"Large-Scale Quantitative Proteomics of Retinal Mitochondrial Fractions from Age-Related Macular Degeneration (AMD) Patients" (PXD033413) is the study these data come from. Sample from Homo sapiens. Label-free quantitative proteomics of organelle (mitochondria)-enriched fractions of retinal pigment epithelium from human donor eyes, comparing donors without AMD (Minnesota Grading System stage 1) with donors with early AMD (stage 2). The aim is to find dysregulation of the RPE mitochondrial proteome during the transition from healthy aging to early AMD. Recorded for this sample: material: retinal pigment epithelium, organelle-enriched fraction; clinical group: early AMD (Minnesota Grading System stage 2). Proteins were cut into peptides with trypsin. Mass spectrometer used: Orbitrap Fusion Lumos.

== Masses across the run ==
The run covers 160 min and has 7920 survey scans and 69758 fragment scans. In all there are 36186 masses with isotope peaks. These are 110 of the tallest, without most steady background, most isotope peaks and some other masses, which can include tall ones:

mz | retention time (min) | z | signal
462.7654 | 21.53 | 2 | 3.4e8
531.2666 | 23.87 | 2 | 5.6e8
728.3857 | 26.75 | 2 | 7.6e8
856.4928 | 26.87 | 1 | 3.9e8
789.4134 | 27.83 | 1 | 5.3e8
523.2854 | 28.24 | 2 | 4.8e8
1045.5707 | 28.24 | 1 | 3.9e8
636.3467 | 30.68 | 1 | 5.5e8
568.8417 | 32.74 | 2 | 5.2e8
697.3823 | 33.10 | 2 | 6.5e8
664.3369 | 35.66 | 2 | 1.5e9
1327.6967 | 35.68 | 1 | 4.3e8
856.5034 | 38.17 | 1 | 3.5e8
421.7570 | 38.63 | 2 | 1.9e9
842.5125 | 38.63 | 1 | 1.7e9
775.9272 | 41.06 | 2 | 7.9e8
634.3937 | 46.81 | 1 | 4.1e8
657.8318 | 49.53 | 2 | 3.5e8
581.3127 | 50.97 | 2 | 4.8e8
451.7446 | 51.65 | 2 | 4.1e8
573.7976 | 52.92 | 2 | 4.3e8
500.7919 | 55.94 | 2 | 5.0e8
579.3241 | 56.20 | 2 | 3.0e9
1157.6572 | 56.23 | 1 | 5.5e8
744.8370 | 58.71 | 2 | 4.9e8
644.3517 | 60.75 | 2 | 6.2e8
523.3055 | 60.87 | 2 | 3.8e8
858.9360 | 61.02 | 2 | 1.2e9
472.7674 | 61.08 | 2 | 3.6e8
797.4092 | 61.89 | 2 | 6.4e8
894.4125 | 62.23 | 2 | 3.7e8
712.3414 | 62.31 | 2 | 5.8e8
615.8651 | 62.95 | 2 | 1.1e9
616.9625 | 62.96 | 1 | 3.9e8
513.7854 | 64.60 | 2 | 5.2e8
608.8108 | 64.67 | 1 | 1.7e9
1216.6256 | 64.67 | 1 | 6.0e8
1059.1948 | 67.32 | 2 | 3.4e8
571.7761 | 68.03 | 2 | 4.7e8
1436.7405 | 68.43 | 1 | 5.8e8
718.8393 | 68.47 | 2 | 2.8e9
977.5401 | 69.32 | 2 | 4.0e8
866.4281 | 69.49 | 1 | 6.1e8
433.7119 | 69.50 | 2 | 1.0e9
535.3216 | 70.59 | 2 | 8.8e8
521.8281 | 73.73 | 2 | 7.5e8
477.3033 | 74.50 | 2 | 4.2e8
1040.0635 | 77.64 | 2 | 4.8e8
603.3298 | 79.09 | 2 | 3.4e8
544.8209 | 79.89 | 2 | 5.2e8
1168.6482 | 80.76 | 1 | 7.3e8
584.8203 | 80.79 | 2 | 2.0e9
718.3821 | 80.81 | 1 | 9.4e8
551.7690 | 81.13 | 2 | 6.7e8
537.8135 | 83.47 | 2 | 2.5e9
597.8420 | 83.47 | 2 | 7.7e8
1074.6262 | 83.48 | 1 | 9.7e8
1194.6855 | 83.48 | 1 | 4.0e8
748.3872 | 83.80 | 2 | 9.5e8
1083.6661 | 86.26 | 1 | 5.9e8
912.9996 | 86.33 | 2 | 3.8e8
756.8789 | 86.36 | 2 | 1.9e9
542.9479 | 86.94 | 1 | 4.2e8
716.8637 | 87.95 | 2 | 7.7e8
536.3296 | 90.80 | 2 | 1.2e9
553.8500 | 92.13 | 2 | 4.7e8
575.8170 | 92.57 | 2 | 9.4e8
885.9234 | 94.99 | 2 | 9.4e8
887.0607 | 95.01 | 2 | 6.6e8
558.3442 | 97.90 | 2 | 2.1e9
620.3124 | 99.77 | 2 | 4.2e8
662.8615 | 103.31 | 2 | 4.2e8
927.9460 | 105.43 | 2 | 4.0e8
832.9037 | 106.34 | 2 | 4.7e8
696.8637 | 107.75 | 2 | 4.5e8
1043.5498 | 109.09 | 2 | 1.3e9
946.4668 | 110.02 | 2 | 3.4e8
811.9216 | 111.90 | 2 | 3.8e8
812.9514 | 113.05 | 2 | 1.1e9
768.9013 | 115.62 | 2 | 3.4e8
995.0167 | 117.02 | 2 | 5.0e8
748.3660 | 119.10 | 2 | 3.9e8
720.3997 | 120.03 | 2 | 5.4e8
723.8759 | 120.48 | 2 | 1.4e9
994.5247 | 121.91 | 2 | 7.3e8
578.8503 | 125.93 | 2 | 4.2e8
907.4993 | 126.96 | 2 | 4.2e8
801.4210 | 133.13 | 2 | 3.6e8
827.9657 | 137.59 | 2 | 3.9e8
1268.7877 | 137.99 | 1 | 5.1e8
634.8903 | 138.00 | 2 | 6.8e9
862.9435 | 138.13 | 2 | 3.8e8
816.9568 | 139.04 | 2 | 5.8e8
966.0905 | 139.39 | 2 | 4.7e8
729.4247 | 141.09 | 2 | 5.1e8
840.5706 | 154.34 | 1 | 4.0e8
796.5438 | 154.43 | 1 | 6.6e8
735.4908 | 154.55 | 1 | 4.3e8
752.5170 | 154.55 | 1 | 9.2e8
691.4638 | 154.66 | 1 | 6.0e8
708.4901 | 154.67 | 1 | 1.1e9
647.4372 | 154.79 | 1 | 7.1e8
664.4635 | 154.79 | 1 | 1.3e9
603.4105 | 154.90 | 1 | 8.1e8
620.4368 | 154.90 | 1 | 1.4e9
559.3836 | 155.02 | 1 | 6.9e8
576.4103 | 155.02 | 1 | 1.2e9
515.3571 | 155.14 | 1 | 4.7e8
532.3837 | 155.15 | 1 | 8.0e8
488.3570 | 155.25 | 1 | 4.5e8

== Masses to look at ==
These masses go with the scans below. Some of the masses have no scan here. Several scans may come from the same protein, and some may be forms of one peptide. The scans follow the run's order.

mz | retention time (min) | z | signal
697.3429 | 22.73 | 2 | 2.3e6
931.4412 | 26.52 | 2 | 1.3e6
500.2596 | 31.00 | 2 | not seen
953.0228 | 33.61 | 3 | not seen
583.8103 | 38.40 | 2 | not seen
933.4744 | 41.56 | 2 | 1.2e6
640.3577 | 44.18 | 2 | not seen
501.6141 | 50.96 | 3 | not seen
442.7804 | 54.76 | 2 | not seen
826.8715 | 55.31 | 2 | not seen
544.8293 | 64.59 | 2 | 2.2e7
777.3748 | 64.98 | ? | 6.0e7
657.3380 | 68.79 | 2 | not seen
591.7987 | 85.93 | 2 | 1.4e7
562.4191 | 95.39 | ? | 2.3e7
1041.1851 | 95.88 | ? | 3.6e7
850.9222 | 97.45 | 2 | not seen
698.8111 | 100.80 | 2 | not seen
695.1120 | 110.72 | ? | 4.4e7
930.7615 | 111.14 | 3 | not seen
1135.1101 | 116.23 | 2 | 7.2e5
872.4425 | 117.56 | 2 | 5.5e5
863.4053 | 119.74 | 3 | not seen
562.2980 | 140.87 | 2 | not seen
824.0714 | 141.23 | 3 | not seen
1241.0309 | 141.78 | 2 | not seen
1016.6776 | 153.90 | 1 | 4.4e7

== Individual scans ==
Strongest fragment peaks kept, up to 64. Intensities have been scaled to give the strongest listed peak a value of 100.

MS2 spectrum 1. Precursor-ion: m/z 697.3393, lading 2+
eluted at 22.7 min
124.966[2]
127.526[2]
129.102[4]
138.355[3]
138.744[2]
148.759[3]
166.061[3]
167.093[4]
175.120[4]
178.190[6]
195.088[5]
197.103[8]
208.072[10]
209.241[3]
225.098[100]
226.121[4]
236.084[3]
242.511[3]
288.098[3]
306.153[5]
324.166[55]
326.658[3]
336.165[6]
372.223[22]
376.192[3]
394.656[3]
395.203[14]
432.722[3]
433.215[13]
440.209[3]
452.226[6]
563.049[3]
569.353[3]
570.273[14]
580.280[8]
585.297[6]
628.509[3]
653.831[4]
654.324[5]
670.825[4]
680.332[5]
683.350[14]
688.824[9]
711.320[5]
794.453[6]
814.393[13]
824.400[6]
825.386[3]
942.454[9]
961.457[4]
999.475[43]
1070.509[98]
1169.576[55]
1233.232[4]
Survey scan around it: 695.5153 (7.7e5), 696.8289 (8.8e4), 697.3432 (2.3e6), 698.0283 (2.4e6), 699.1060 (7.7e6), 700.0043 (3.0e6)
Matched peaks: y1 +R at 175.12 | y4 +GGS at 376.19 | y5 +G at 433.22 | y6 +H at 570.27 | y7 +L at 683.35 | y8 +M at 814.39 | y9 +Q at 942.45 | y10 +G at 999.48 | y11 +A at 1070.51 | y12 +V at 1169.58 | y12++ at 585.30 | y13++ +H at 653.83 | b2 +SH at 225.10 | b3 +V at 324.17 | b4 +A at 395.20 | b5 +G at 452.23 | b6 +Q at 580.28 | b7 +M at 711.32 | b8 +L at 824.40 | b9 +H at 961.46 | b3-H2O at 306.15 | a2 at 197.10 | precursor-NH3++ at 688.82 | internal-HG-CO at 167.09 | internal-HG at 195.09
Match: SHVAGQMLHGGGSR (99%)
From: Carnitine O-acetyltransferase (CRAT, P43155)

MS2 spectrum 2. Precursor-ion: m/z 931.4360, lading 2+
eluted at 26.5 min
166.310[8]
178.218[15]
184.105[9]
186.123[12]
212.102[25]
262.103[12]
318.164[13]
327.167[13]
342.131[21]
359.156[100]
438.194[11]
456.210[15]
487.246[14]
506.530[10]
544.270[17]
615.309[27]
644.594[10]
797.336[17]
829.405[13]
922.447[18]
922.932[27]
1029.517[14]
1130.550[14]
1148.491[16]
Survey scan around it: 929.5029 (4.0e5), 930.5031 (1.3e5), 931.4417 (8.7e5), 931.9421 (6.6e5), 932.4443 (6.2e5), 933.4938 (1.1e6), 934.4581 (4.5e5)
Matched peaks: y2 +NE at 262.10 | y3 +P at 359.16 | y4 +K at 487.25 | y5 +G at 544.27 | y6 +A at 615.31 | y8 +DV at 829.41 | y10 +SI at 1029.52 | y11 +T at 1130.55 | b10 at 1148.49 | y3-NH3 at 342.13 | b3-H2O at 327.17 | b4-H2O at 456.21 | precursor-NH3++ at 922.93 | internal-GK at 186.12 | internal-PN at 212.10
Match: ESKEEETSIDVAGKPNE (99%)
From: Monocarboxylate transporter 1 (SLC16A1, P53985)

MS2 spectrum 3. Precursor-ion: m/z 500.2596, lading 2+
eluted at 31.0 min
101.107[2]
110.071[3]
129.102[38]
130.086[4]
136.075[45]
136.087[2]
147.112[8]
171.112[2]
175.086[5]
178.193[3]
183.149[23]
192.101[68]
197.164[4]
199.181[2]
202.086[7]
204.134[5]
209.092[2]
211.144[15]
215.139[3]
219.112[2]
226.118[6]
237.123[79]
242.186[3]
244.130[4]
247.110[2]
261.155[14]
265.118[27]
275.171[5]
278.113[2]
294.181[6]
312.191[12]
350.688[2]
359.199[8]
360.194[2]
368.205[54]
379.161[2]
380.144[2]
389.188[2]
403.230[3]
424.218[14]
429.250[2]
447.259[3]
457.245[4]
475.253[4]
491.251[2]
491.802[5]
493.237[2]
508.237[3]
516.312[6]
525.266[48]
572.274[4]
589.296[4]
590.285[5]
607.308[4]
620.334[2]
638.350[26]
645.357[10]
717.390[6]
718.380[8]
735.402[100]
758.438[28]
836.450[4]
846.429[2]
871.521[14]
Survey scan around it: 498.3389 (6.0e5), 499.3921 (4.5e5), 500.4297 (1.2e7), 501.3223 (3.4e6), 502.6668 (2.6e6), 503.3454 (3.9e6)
Matched peaks: y1 +K at 147.11 | y2 +N at 261.16 | y3 +Y at 424.22 | y4 +T at 525.27 | y5 +L at 638.35 | y6 +P at 735.40 | y6++ at 368.21 | y7 +T at 836.45 | b2 +YT at 265.12 | b4 +PL at 475.25 | y1-H2O at 129.10 | y1-NH3 at 130.09 | y2-NH3 at 244.13 | y4-NH3 at 508.24 | y5-H2O at 620.33 | y6-H2O at 717.39 | y6-NH3 at 718.38 | y6-H2O++ at 359.20 | b2-H2O at 247.11 | b4-H2O at 457.25 | a2 at 237.12 | a4 at 447.26 | precursor-H2O++ at 491.25 | internal-PL-CO at 183.15 | internal-PL at 211.14 | internal-LT at 215.14 | internal-YN at 278.11 | internal-TPL-H2O at 294.18 | internal-TPL at 312.19 | internal-TYN at 379.16 | internal-PLTYN at 589.30 | immonium K at 101.11 | immonium Y at 136.08
Match: YTPLTYNK (99%)
From: Sodium- and chloride-dependent GABA transporter 2 (SLC6A13, Q9NSD5)
Likely also present: KLIELQAGK, 2+, precursor 500.31. Ions: y2 at 204.13 | b2 at 242.19 | y3 at 275.17 | y4 at 403.23 | y5 at 516.31 | y6 at 645.36 | y7 at 758.44 | y8 at 871.52

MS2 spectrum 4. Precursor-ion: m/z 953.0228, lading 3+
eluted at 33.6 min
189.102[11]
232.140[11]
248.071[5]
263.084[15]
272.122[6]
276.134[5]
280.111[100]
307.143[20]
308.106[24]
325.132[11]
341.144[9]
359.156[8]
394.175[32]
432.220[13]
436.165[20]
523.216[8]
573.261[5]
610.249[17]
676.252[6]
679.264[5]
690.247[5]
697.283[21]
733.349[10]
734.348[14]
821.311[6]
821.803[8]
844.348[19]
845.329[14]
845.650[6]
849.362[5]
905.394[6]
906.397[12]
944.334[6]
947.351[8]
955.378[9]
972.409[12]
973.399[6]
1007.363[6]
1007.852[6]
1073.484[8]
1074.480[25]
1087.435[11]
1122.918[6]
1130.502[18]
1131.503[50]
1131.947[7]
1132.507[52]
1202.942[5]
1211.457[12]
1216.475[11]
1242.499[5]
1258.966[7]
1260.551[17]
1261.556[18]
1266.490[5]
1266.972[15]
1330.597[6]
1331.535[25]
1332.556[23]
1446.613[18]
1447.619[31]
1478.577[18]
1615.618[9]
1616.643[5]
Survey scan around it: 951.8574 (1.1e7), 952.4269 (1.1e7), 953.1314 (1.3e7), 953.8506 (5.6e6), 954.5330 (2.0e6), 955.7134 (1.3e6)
Matched peaks: y2 +C[+57.0215]K at 307.14 | y3 +S at 394.18 | y4 +E at 523.22 | y5 +S at 610.25 | y6 +S at 697.28 | y7 +F at 844.35 | y8 +Q at 972.41 | y9 +D at 1087.44 | y10 +E at 1216.48 | y12 +FD at 1478.58 | y13 +H at 1615.62 | y19++ at 1211.46 | b2 +C[+57.0215]F at 308.11 | b3 +Q at 436.17 | b10++ at 690.25 | b15++ at 1007.36 | y6-H2O at 679.26 | y8-NH3 at 955.38 | y18-NH3++ at 1122.92 | y19-NH3++ at 1202.94 | y20-H2O++ at 1266.49 | b20-H2O++ at 1266.97 | a2 at 280.11 | precursor-NH3+++ at 947.35 | internal-SC[+57.0215] at 248.07 | internal-FQ at 276.13 | internal-KC[+57.0215]HF at 573.26
Match: C[+57.0215]FQC[+57.0215]DENKC[+57.0215]HFDEDQFSSESC[+57.0215]K (99%)
From: Integrin beta-8 (ITGB8, P26012)
Likely also present: VGDSVDAEGPAGDSVDAEGR, 2+, precursor 951.92. Ions: y2 at 232.14 | b3 at 272.12 | b4 at 359.16 | y4 at 432.22 | y7 at 733.35 | y9 at 905.39 | y11 at 1073.48 | y12 at 1130.50

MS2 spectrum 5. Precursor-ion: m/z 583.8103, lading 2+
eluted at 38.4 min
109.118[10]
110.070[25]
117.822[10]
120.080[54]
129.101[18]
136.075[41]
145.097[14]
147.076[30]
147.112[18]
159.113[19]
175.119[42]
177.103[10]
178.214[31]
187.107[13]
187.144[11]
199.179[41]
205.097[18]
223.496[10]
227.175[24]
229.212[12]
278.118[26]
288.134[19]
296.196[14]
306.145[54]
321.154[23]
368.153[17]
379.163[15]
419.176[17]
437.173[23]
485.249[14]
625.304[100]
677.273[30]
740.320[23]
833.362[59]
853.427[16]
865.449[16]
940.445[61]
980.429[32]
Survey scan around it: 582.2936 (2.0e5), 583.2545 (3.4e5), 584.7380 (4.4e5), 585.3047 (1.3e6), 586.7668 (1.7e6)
Matched peaks: y1 +R at 175.12 | y5 at 625.30 | y8 +SLD at 940.45 | b2 +LL at 227.18 | b3-H2O at 296.20 | a2 at 199.18 | immonium H at 110.07
Match: LLSLDPSHER (99%)
From: Prolyl 4-hydroxylase subunit alpha-2 (P4HA2, O15460)

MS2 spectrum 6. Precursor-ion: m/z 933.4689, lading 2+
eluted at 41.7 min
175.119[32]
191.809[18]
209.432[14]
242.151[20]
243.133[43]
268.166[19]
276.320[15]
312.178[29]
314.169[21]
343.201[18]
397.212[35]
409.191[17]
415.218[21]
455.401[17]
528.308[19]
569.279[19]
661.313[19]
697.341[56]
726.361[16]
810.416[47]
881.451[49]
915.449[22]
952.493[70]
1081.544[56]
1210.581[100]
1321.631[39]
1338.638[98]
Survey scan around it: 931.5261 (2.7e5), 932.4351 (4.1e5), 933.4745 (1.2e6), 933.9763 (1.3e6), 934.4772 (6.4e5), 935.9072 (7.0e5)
Matched peaks: y1 +R at 175.12 | y2 +H at 312.18 | y4 +QE at 569.28 | y5 +Q at 697.34 | y6 +I at 810.42 | y7 +A at 881.45 | y8 +A at 952.49 | y9 +E at 1081.54 | y10 +E at 1210.58 | y11 +Q at 1338.64 | y12++ +L at 726.36 | b2 +LE at 243.13 | b3 +A at 314.17 | b4 +T at 415.22 | b5 +L at 528.31 | y11-NH3++ at 661.31 | b4-H2O at 397.21 | internal-LQ at 242.15
Match: LEATLQEEAAIQQEHR (99%)
From: Mitochondrial proton/calcium exchanger protein (LETM1, O95202)

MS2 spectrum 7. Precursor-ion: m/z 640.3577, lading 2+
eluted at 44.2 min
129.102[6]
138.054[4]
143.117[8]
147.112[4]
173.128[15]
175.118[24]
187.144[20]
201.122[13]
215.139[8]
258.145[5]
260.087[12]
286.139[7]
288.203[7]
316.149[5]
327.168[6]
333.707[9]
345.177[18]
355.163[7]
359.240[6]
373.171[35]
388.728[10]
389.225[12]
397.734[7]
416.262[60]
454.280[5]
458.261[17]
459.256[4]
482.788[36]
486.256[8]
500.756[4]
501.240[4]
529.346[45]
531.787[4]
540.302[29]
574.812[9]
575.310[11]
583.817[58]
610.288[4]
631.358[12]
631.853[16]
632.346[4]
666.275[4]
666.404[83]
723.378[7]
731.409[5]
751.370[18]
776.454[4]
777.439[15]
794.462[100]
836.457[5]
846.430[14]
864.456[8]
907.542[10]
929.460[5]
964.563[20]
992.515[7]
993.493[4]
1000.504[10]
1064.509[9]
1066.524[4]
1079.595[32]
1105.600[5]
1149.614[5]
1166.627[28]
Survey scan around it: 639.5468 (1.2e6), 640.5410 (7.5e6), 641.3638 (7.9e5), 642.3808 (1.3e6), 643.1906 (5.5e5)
Matched peaks: y1 +R at 175.12 | y2 +L at 288.20 | y3 +A at 359.24 | y4 +G at 416.26 | y5 +L at 529.35 | y6 +H at 666.40 | y6++ at 333.71 | y7 +Q at 794.46 | y7++ at 397.73 | y8 +I at 907.54 | y8++ at 454.28 | y9 +G at 964.56 | y9++ at 482.79 | y10 +D at 1079.60 | y10++ at 540.30 | y11 +S at 1166.63 | y11++ at 583.82 | b2 +IS at 201.12 | b3 +D at 316.15 | b4 +G at 373.17 | b5 +I at 486.26 | b7 +QH at 751.37 | b8 +L at 864.46 | b10 +GA at 992.52 | b11 +L at 1105.60 | y7-NH3 at 777.44 | y7-NH3++ at 389.23 | y10-NH3++ at 531.79 | y11-H2O++ at 574.81 | b4-H2O at 355.16 | a2 at 173.13 | a4 at 345.18 | a5 at 458.26 | a7 at 723.38 | a8 at 836.46 | precursor-H2O++ at 631.36 | internal-SDG at 260.09 | internal-DGI at 286.14 | y11-H2O++ M+1 at 575.31
Match: ISDGIQHLGALR (99%)
From: Sodium- and chloride-dependent GABA transporter 2 (SLC6A13, Q9NSD5)

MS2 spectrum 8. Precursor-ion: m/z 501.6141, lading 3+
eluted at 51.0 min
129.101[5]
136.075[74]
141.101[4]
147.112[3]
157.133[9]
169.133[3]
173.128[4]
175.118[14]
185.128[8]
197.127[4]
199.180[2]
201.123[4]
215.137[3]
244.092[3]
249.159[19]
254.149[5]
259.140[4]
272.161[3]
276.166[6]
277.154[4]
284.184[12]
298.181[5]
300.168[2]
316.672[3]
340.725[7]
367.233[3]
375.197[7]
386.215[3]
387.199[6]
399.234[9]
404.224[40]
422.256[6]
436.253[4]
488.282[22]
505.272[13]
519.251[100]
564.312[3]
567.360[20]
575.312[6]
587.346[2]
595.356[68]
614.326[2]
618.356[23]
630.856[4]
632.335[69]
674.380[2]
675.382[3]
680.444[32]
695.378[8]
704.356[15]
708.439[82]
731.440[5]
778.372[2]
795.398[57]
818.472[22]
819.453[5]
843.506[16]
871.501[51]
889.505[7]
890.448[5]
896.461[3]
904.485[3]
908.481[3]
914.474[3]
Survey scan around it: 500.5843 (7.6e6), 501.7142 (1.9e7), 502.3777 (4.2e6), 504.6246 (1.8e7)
Matched peaks: y1 +R at 175.12 | y2 +T at 276.17 | y3 +Q at 404.22 | y4 +D at 519.25 | y5 +I at 632.34 | y5++ at 316.67 | y6 +Y at 795.40 | y7 +I at 908.48 | y10++ +RPV at 630.86 | y11++ +E at 695.38 | b3 +LER at 399.23 | b5 +PV at 595.36 | b5++ at 298.18 | b6 +I at 708.44 | b7 +Y at 871.50 | b7++ at 436.25 | y2-NH3 at 259.14 | y3-H2O at 386.22 | y3-NH3 at 387.20 | y5-H2O at 614.33 | y6-NH3 at 778.37 | a2 at 215.14 | a5 at 567.36 | a6 at 680.44 | a7 at 843.51 | internal-PV-CO at 169.13 | internal-PV at 197.13 | internal-DQ at 244.09 | internal-IY-CO at 249.16 | internal-IY at 277.15 | immonium Y at 136.08
Match: LERPVIYIDQTR (99%)
From: Amine oxidase [flavin-containing] B (MAOB, P27338)

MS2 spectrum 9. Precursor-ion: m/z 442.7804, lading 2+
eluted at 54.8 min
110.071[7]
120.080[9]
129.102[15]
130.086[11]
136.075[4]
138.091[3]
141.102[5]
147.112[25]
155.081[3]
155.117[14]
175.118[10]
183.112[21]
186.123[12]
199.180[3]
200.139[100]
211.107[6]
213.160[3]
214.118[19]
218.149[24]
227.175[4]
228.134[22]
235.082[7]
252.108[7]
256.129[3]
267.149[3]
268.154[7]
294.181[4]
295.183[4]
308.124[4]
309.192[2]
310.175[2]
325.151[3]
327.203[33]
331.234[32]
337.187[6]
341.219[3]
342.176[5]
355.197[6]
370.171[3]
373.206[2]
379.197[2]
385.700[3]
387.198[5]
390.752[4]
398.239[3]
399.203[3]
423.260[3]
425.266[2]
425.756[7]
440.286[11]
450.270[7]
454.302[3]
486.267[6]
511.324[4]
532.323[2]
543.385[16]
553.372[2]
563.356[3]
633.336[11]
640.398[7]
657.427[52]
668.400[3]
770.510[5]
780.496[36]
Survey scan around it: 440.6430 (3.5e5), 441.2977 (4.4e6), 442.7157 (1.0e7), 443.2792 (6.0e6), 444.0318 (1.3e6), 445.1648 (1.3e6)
Matched peaks: y1 +K at 147.11 | y2 +A at 218.15 | y3 +L at 331.23 | y5 +VI at 543.39 | y6 +N at 657.43 | y7 +L at 770.51 | b2 +NL at 228.13 | b3 +N at 342.18 | y1-H2O at 129.10 | y1-NH3 at 130.09 | y6-NH3 at 640.40 | b2-NH3 at 211.11 | b3-NH3 at 325.15 | a2 at 200.14 | internal-NV-CO at 186.12 | internal-IL-CO at 199.18 | internal-VI at 213.16 | internal-NV at 214.12 | internal-IL at 227.18 | internal-LNV at 327.20 | internal-LNVI at 440.29
Match: NLNVILAK (99%)
From: Alpha-2-macroglobulin receptor-associated protein (LRPAP1, P30533)

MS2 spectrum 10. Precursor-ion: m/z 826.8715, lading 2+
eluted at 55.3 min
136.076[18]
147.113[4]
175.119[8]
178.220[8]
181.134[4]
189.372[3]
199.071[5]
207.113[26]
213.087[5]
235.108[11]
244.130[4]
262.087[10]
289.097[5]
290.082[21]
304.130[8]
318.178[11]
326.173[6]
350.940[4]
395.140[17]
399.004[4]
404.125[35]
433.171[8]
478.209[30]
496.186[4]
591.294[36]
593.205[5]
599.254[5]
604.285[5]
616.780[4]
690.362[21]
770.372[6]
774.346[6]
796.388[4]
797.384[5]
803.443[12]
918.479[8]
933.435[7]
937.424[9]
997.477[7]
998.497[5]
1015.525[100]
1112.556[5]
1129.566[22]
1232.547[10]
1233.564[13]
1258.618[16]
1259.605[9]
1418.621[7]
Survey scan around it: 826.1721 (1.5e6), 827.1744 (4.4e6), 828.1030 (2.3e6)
Matched peaks: y1 +K at 147.11 | y3 +GN at 318.18 | y4 +C[+57.0215] at 478.21 | y5 +L at 591.29 | y6 +V at 690.36 | y7 +I at 803.44 | y8 +D at 918.48 | y9 +P at 1015.53 | y10 +N at 1129.57 | y11 +E at 1258.62 | b2 +AY at 235.11 | b3 +C[+57.0215] at 395.14 | y2-NH3 at 244.13 | y9-NH3 at 998.50 | y10-NH3 at 1112.56 | a2 at 207.11 | internal-PD at 213.09 | internal-C[+57.0215]E-CO at 262.09 | internal-C[+57.0215]E at 290.08 | internal-PDI at 326.17 | internal-C[+57.0215]EN at 404.13 | immonium Y at 136.08
Match: AYC[+57.0215]ENPDIVLC[+57.0215]GNK (99%)
From: Ras-related protein Rab-27A (RAB27A, P51159)

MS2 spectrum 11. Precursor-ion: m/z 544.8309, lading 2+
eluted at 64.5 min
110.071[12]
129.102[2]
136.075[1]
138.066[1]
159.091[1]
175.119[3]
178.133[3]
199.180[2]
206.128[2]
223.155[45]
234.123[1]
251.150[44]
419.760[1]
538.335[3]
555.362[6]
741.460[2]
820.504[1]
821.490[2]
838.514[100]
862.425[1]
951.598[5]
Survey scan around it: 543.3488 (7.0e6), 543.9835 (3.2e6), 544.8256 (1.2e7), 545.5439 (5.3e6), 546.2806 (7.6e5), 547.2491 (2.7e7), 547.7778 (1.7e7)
Matched peaks: y1 +R at 175.12 | y5 at 555.36 | y7 +SV at 741.46 | y8 +P at 838.51 | y8++ at 419.76 | y9 +L at 951.60 | b2 +HL at 251.15 | y5-NH3 at 538.34 | y8-H2O at 820.50 | y8-NH3 at 821.49 | a2 at 223.16 | immonium H at 110.07
Match: HLPSVPGLLR (99%)
From: Amine oxidase [flavin-containing] B (MAOB, P27338)

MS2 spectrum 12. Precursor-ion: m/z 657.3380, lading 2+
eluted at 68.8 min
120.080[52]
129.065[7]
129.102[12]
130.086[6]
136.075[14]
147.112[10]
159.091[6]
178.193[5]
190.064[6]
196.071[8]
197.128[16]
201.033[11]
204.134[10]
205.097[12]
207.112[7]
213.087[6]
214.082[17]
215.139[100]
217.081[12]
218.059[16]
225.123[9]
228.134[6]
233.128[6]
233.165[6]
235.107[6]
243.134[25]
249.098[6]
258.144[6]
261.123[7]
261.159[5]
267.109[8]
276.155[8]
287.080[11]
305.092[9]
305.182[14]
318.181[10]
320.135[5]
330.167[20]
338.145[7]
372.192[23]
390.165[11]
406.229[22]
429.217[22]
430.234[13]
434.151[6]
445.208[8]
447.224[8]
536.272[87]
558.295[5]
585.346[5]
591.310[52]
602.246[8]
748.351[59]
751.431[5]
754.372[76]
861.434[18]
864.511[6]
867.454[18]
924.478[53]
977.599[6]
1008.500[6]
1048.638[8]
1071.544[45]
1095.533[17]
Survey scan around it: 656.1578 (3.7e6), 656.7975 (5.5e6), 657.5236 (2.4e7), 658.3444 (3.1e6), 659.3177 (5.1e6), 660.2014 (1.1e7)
Matched peaks: y1 +K at 147.11 | y2 +G at 204.13 | y3 +T at 305.18 | y4 +T at 406.23 | y6 +GQ at 591.31 | y7 +Y at 754.37 | y8 +L at 867.45 | y9 +G at 924.48 | y10 +F at 1071.54 | y10++ at 536.27 | b2 +EI at 243.13 | b4 +FG at 447.22 | y1-H2O at 129.10 | y1-NH3 at 130.09 | b2-H2O at 225.12 | b3-H2O at 372.19 | b4-H2O at 429.22 | a2 at 215.14 | internal-FG at 205.10 | internal-IF-CO at 233.17 | internal-IF at 261.16 | internal-IFG at 318.18 | immonium F at 120.08 | immonium Y at 136.08
Match: EIFGLYGQTTGK (99%)
From: Small COPII coat GTPase SAR1A (SAR1A, Q9NR31)

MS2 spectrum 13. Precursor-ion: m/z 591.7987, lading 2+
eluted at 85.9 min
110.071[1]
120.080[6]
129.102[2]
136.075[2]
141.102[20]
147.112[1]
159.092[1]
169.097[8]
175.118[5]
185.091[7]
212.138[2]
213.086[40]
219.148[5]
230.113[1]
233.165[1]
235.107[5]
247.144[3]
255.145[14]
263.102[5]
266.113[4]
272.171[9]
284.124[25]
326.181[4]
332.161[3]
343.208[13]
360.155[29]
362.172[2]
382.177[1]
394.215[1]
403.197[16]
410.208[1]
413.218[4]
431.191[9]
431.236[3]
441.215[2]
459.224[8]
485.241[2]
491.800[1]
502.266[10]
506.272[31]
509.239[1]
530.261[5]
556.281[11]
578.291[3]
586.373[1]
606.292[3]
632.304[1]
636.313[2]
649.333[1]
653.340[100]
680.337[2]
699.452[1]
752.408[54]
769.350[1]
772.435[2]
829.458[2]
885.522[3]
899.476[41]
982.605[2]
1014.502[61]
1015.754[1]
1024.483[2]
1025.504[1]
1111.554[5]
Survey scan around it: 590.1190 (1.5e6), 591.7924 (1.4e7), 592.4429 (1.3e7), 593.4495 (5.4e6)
Matched peaks: y1 +R at 175.12 | y2 +P at 272.17 | y3 +A at 343.21 | y4 +Y at 506.27 | y5 +F at 653.34 | y6 +V at 752.41 | y7 +F at 899.48 | y8 +D at 1014.50 | y9 +P at 1111.55 | y9++ at 556.28 | b2 +AP at 169.10 | b3 +D at 284.12 | b4 +F at 431.19 | b5 +V at 530.26 | y2-NH3 at 255.15 | y3-NH3 at 326.18 | y5-NH3 at 636.31 | b3-H2O at 266.11 | a2 at 141.10 | a4 at 403.20 | a5 at 502.27 | internal-PD-CO at 185.09 | internal-PD at 213.09 | internal-FV-CO at 219.15 | internal-YA at 235.11 | internal-FV at 247.14 | internal-DF at 263.10 | internal-YAP at 332.16 | internal-PDF at 360.16 | internal-DFV at 362.17 | internal-FYA at 382.18 | internal-FVF at 394.22 | internal-VFY at 410.21 | internal-PDFV at 459.22 | internal-DFVF at 509.24 | internal-PDFVF at 606.29 | internal-PDFVFY at 769.35 | immonium F at 120.08 | immonium Y at 136.08
Match: APDFVFYAPR (99%)
From: Ezrin (EZR, P15311) (or a close relative)

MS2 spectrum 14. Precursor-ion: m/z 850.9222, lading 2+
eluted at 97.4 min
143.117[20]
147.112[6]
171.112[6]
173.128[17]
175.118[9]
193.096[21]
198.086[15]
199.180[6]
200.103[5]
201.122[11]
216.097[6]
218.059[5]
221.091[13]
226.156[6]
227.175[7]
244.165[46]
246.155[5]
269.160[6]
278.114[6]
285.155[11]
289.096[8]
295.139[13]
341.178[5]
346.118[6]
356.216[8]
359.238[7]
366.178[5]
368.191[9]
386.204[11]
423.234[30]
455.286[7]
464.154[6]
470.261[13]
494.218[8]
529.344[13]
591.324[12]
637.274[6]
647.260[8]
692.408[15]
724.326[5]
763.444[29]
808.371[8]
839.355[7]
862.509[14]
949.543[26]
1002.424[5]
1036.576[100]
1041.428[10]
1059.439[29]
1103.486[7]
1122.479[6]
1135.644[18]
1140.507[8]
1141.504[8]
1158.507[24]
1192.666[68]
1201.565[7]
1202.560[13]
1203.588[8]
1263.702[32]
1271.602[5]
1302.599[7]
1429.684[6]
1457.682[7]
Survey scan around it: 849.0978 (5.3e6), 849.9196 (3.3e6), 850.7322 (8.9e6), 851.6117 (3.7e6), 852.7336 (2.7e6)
Matched peaks: y1 +R at 175.12 | y2 +A at 246.16 | y3 +L at 359.24 | y5 +GL at 529.34 | y6 +Y at 692.41 | y7 +A at 763.44 | y8 +V at 862.51 | y9 +S at 949.54 | y10 +S at 1036.58 | y11 +V at 1135.64 | y12 +G at 1192.67 | y13 +A at 1263.70 | b2 +GY at 221.09 | b3 +G at 278.11 | b7-H2O at 647.26 | a2 at 193.10 | internal-VA-CO at 143.12 | internal-VA at 171.11 | internal-LL-CO at 199.18 | internal-GC[+57.0215] at 218.06 | internal-LL at 227.18 | internal-GC[+57.0215]A at 289.10 | internal-GC[+57.0215]AG at 346.12
Match: GYGC[+57.0215]AGVSSVAYGLLAR (99%)
From: Glutaryl-CoA dehydrogenase, mitochondrial (GCDH, Q92947)

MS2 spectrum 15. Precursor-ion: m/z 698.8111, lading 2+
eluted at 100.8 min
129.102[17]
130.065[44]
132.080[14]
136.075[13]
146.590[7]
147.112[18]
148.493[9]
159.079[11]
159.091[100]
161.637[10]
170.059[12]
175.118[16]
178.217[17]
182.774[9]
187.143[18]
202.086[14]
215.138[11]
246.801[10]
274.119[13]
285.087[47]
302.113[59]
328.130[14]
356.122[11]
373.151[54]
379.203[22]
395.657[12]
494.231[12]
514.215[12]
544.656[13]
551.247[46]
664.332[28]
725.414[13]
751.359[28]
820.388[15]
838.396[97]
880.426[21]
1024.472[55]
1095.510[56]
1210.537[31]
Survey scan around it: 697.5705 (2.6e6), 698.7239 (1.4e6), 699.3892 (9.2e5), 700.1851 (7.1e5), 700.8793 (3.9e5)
Matched peaks: y1 +K at 147.11 | y3 +MT at 379.20 | y4 +D at 494.23 | y5 +G at 551.25 | y6 +L at 664.33 | y7 +S at 751.36 | y8 +S at 838.40 | y9 +W at 1024.47 | y10 +A at 1095.51 | y11 +D at 1210.54 | b2 +WD at 302.11 | b3 +A at 373.15 | y1-H2O at 129.10 | y8-H2O at 820.39 | a2 at 274.12 | immonium W at 159.09
Match: WDAWSSLGDMTK (99%)
From: Acyl-CoA-binding domain-containing protein 5 (ACBD5, Q5T8D3)

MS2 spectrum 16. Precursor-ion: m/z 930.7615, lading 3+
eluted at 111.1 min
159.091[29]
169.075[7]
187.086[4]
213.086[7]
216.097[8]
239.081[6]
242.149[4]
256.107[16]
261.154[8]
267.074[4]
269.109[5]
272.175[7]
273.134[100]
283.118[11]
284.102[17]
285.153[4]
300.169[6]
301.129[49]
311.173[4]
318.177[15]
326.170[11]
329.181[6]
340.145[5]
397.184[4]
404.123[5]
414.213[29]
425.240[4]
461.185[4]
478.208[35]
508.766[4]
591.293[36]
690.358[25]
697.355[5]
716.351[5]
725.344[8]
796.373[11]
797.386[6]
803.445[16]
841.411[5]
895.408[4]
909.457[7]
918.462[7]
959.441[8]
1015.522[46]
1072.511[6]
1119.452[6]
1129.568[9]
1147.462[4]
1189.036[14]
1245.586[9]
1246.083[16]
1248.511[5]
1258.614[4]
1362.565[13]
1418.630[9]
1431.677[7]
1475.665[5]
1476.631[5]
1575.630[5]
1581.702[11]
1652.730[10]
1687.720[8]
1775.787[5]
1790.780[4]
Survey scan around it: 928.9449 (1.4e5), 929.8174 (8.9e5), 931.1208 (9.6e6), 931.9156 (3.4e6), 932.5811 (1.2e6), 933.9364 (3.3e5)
Relative to scan 10, this peptide measures about 1137.53 Da heavier. Recurring here: scan 10's y4, y5, y6, y7, y8, y9, y10 and y11.
Matched peaks: y2 +NK at 261.15 | y3 +G at 318.18 | y4 +C[+57.0215] at 478.21 | y5 +L at 591.29 | y6 +V at 690.36 | y7 +I at 803.45 | y8 +D at 918.46 | y9 +P at 1015.52 | y10 +N at 1129.57 | y11 +E at 1258.61 | y12 +C[+57.0215] at 1418.63 | y13 +Y at 1581.70 | y14 +A at 1652.73 | y15++ +H at 895.41 | y20++ at 1189.04 | y21++ +I at 1245.59 | b2 +NW at 301.13 | b3 +I at 414.21 | b14 at 1775.79 | y3-H2O at 300.17 | y4-NH3 at 461.19 | b2-H2O at 283.12 | b2-NH3 at 284.10 | b3-NH3 at 397.18 | a2 at 273.13 | internal-PD at 213.09 | internal-SQ at 216.10 | internal-QL at 242.15 | internal-MH at 269.11 | internal-ISQ-H2O at 311.17 | internal-PDI at 326.17 | internal-ISQ at 329.18 | internal-MHA at 340.15 | internal-C[+57.0215]EN at 404.12 | internal-PDIV at 425.24 | immonium W at 159.09 | y21++ M+1 at 1246.08
Match: NWISQLQMHAYC[+57.0215]ENPDIVLC[+57.0215]GNK (99%)
From: Ras-related protein Rab-27A (RAB27A, P51159)

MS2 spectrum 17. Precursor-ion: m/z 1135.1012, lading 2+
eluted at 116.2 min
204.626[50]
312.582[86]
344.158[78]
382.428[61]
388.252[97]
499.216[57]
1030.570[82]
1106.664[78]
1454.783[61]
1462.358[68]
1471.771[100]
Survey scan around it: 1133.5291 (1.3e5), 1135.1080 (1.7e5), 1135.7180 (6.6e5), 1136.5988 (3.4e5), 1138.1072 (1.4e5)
Matched peaks: y3 +IQK at 388.25 | y9 at 1030.57 | y13 at 1471.77 | b3 +TNQ at 344.16
Match: TNQIDLLQAEISENQAIIQK (60%)
From: Golgin subfamily B member 1 (GOLGB1, Q14789), if the peptide is right

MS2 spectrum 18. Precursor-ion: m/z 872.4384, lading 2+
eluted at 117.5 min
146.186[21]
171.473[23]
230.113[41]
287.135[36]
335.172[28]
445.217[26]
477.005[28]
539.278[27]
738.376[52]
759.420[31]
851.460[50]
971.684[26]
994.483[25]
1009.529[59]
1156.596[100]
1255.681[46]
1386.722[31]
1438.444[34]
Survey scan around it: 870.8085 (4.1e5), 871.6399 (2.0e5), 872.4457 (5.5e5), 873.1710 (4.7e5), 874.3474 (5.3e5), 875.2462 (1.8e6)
Matched peaks: y5 at 539.28 | y8 +GAA at 738.38 | y9 +L at 851.46 | y11 +SA at 1009.53 | y12 +F at 1156.60 | b4 at 287.14 | internal-ASA at 230.11
Match: GASAAMVFSALGAAYGTAK (90%)
From: V-type proton ATPase 16 kDa proteolipid subunit c (ATP6V0C, P27449)

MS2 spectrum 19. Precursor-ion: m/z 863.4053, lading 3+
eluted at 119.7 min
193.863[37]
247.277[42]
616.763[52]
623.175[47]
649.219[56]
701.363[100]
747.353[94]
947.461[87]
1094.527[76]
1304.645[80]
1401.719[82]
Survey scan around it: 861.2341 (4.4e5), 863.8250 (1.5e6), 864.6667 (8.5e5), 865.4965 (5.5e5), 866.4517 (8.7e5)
Matched peaks: y9 at 947.46 | y10 +F at 1094.53 | b13++ at 747.35
Match: EQKGQSM[+15.9949]FVENKAFSMDEPVAAK picked at isotope +1 (55%)
From: G-protein coupled receptor family C group 5 member C (GPRC5C, Q9NQ84), if the peptide is right

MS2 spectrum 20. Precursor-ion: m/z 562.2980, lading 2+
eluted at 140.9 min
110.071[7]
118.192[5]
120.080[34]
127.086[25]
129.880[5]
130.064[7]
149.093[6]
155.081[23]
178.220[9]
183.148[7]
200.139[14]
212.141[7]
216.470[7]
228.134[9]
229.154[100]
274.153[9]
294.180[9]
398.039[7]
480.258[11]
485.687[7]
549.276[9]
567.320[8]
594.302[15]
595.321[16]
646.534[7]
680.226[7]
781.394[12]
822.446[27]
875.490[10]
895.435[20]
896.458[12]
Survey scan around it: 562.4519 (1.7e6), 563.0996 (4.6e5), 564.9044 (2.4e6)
Matched peaks: y2 +PI at 229.15 | y7 at 822.45 | b2 +GP at 155.08 | b6 at 595.32 | b7 +W at 781.39 | b8 +N at 895.44 | a2 at 127.09 | a3 at 274.15 | internal-PPV at 294.18 | internal-PPVW at 480.26 | internal-PPVWN at 594.30 | immonium F at 120.08
Match: GPFPPVWNPI (99%)
From: Amine oxidase [flavin-containing] B (MAOB, P27338)

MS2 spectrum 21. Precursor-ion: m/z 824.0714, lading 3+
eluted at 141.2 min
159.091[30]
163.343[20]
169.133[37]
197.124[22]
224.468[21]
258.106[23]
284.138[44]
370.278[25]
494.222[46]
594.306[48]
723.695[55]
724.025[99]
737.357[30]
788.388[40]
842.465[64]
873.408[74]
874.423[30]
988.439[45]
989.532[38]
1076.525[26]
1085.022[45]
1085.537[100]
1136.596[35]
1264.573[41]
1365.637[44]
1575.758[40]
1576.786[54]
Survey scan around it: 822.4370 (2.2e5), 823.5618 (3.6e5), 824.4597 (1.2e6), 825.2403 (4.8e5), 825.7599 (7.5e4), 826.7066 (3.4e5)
Matched peaks: y6 at 873.41 | y7 +D at 988.44 | y9 +YL at 1264.57 | y10 +T at 1365.64 | y12 +PI at 1575.76 | y12++ at 788.39 | y17++ at 1085.02 | y17+++ at 723.70 | y17-NH3++ at 1076.53 | b3-H2O at 284.14 | immonium W at 159.09 | y17+++ M+1 at 724.03
Match: GPFPPVWNPITYLDHNNFWR (90%)
From: Amine oxidase [flavin-containing] B (MAOB, P27338)

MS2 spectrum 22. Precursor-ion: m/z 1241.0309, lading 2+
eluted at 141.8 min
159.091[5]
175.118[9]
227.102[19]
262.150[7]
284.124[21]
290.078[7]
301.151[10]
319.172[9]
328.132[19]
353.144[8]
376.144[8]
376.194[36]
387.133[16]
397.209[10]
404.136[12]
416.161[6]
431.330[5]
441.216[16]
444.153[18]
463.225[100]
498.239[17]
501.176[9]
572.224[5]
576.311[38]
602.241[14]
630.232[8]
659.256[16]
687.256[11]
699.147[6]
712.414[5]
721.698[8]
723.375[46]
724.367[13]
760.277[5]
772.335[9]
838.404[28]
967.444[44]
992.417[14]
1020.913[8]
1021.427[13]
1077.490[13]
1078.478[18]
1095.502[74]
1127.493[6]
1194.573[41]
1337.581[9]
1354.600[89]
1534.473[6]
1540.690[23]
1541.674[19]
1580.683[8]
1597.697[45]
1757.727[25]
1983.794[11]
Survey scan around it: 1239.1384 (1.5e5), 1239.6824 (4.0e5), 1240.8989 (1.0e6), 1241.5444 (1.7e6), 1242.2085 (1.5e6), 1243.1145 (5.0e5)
Matched peaks: no assignments
Match: no peptide assigned

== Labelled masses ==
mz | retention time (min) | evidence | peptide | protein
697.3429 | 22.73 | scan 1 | SHVAGQMLHGGGSR | CRAT
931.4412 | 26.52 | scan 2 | ESKEEETSIDVAGKPNE | SLC16A1
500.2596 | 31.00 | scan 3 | YTPLTYNK | SLC6A13
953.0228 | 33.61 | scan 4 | C[+57.0215]FQC[+57.0215]DENKC[+57.0215]HFDEDQFSSESC[+57.0215]K | ITGB8
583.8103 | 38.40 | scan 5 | LLSLDPSHER | P4HA2
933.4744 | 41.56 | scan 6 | LEATLQEEAAIQQEHR | LETM1
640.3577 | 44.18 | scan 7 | ISDGIQHLGALR | SLC6A13
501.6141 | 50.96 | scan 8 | LERPVIYIDQTR | MAOB
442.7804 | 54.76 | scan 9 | NLNVILAK | LRPAP1
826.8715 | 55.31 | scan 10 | AYC[+57.0215]ENPDIVLC[+57.0215]GNK | RAB27A
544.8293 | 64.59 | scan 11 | HLPSVPGLLR | MAOB
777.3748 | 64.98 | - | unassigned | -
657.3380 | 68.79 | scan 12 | EIFGLYGQTTGK | SAR1A
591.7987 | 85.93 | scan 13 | APDFVFYAPR | EZR (or a close relative)
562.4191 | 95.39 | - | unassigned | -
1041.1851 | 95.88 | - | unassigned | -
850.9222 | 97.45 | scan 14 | GYGC[+57.0215]AGVSSVAYGLLAR | GCDH
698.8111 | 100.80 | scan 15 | WDAWSSLGDMTK | ACBD5
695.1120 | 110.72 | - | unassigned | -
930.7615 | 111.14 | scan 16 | NWISQLQMHAYC[+57.0215]ENPDIVLC[+57.0215]GNK | RAB27A
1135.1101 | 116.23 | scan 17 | TNQIDLLQAEISENQAIIQK (uncertain) | GOLGB1, if the peptide is right
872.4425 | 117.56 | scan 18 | GASAAMVFSALGAAYGTAK | ATP6V0C
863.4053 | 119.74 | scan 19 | EQKGQSM[+15.9949]FVENKAFSMDEPVAAK picked at isotope +1 (uncertain) | GPRC5C, if the peptide is right
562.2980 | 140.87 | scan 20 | GPFPPVWNPI | MAOB
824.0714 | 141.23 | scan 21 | GPFPPVWNPITYLDHNNFWR | MAOB
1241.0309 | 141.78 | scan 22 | unassigned | -
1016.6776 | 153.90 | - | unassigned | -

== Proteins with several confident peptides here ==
- Scans 3 and 7: 2 peptides of Sodium- and chloride-dependent GABA transporter 2 (SLC6A13, Q9NSD5). These scans cover residues 194-205 and 515-522 of its 602 residues.
- Scans 8, 11, 20 and 21: 4 peptides of Amine oxidase [flavin-containing] B (MAOB, P27338). These scans cover residues 101-120, 231-242 and 485-494 of its 520 residues.
- Scans 10 and 16: 2 peptides of Ras-related protein Rab-27A (RAB27A, P51159). These scans cover residues 112-134 of its 221 residues.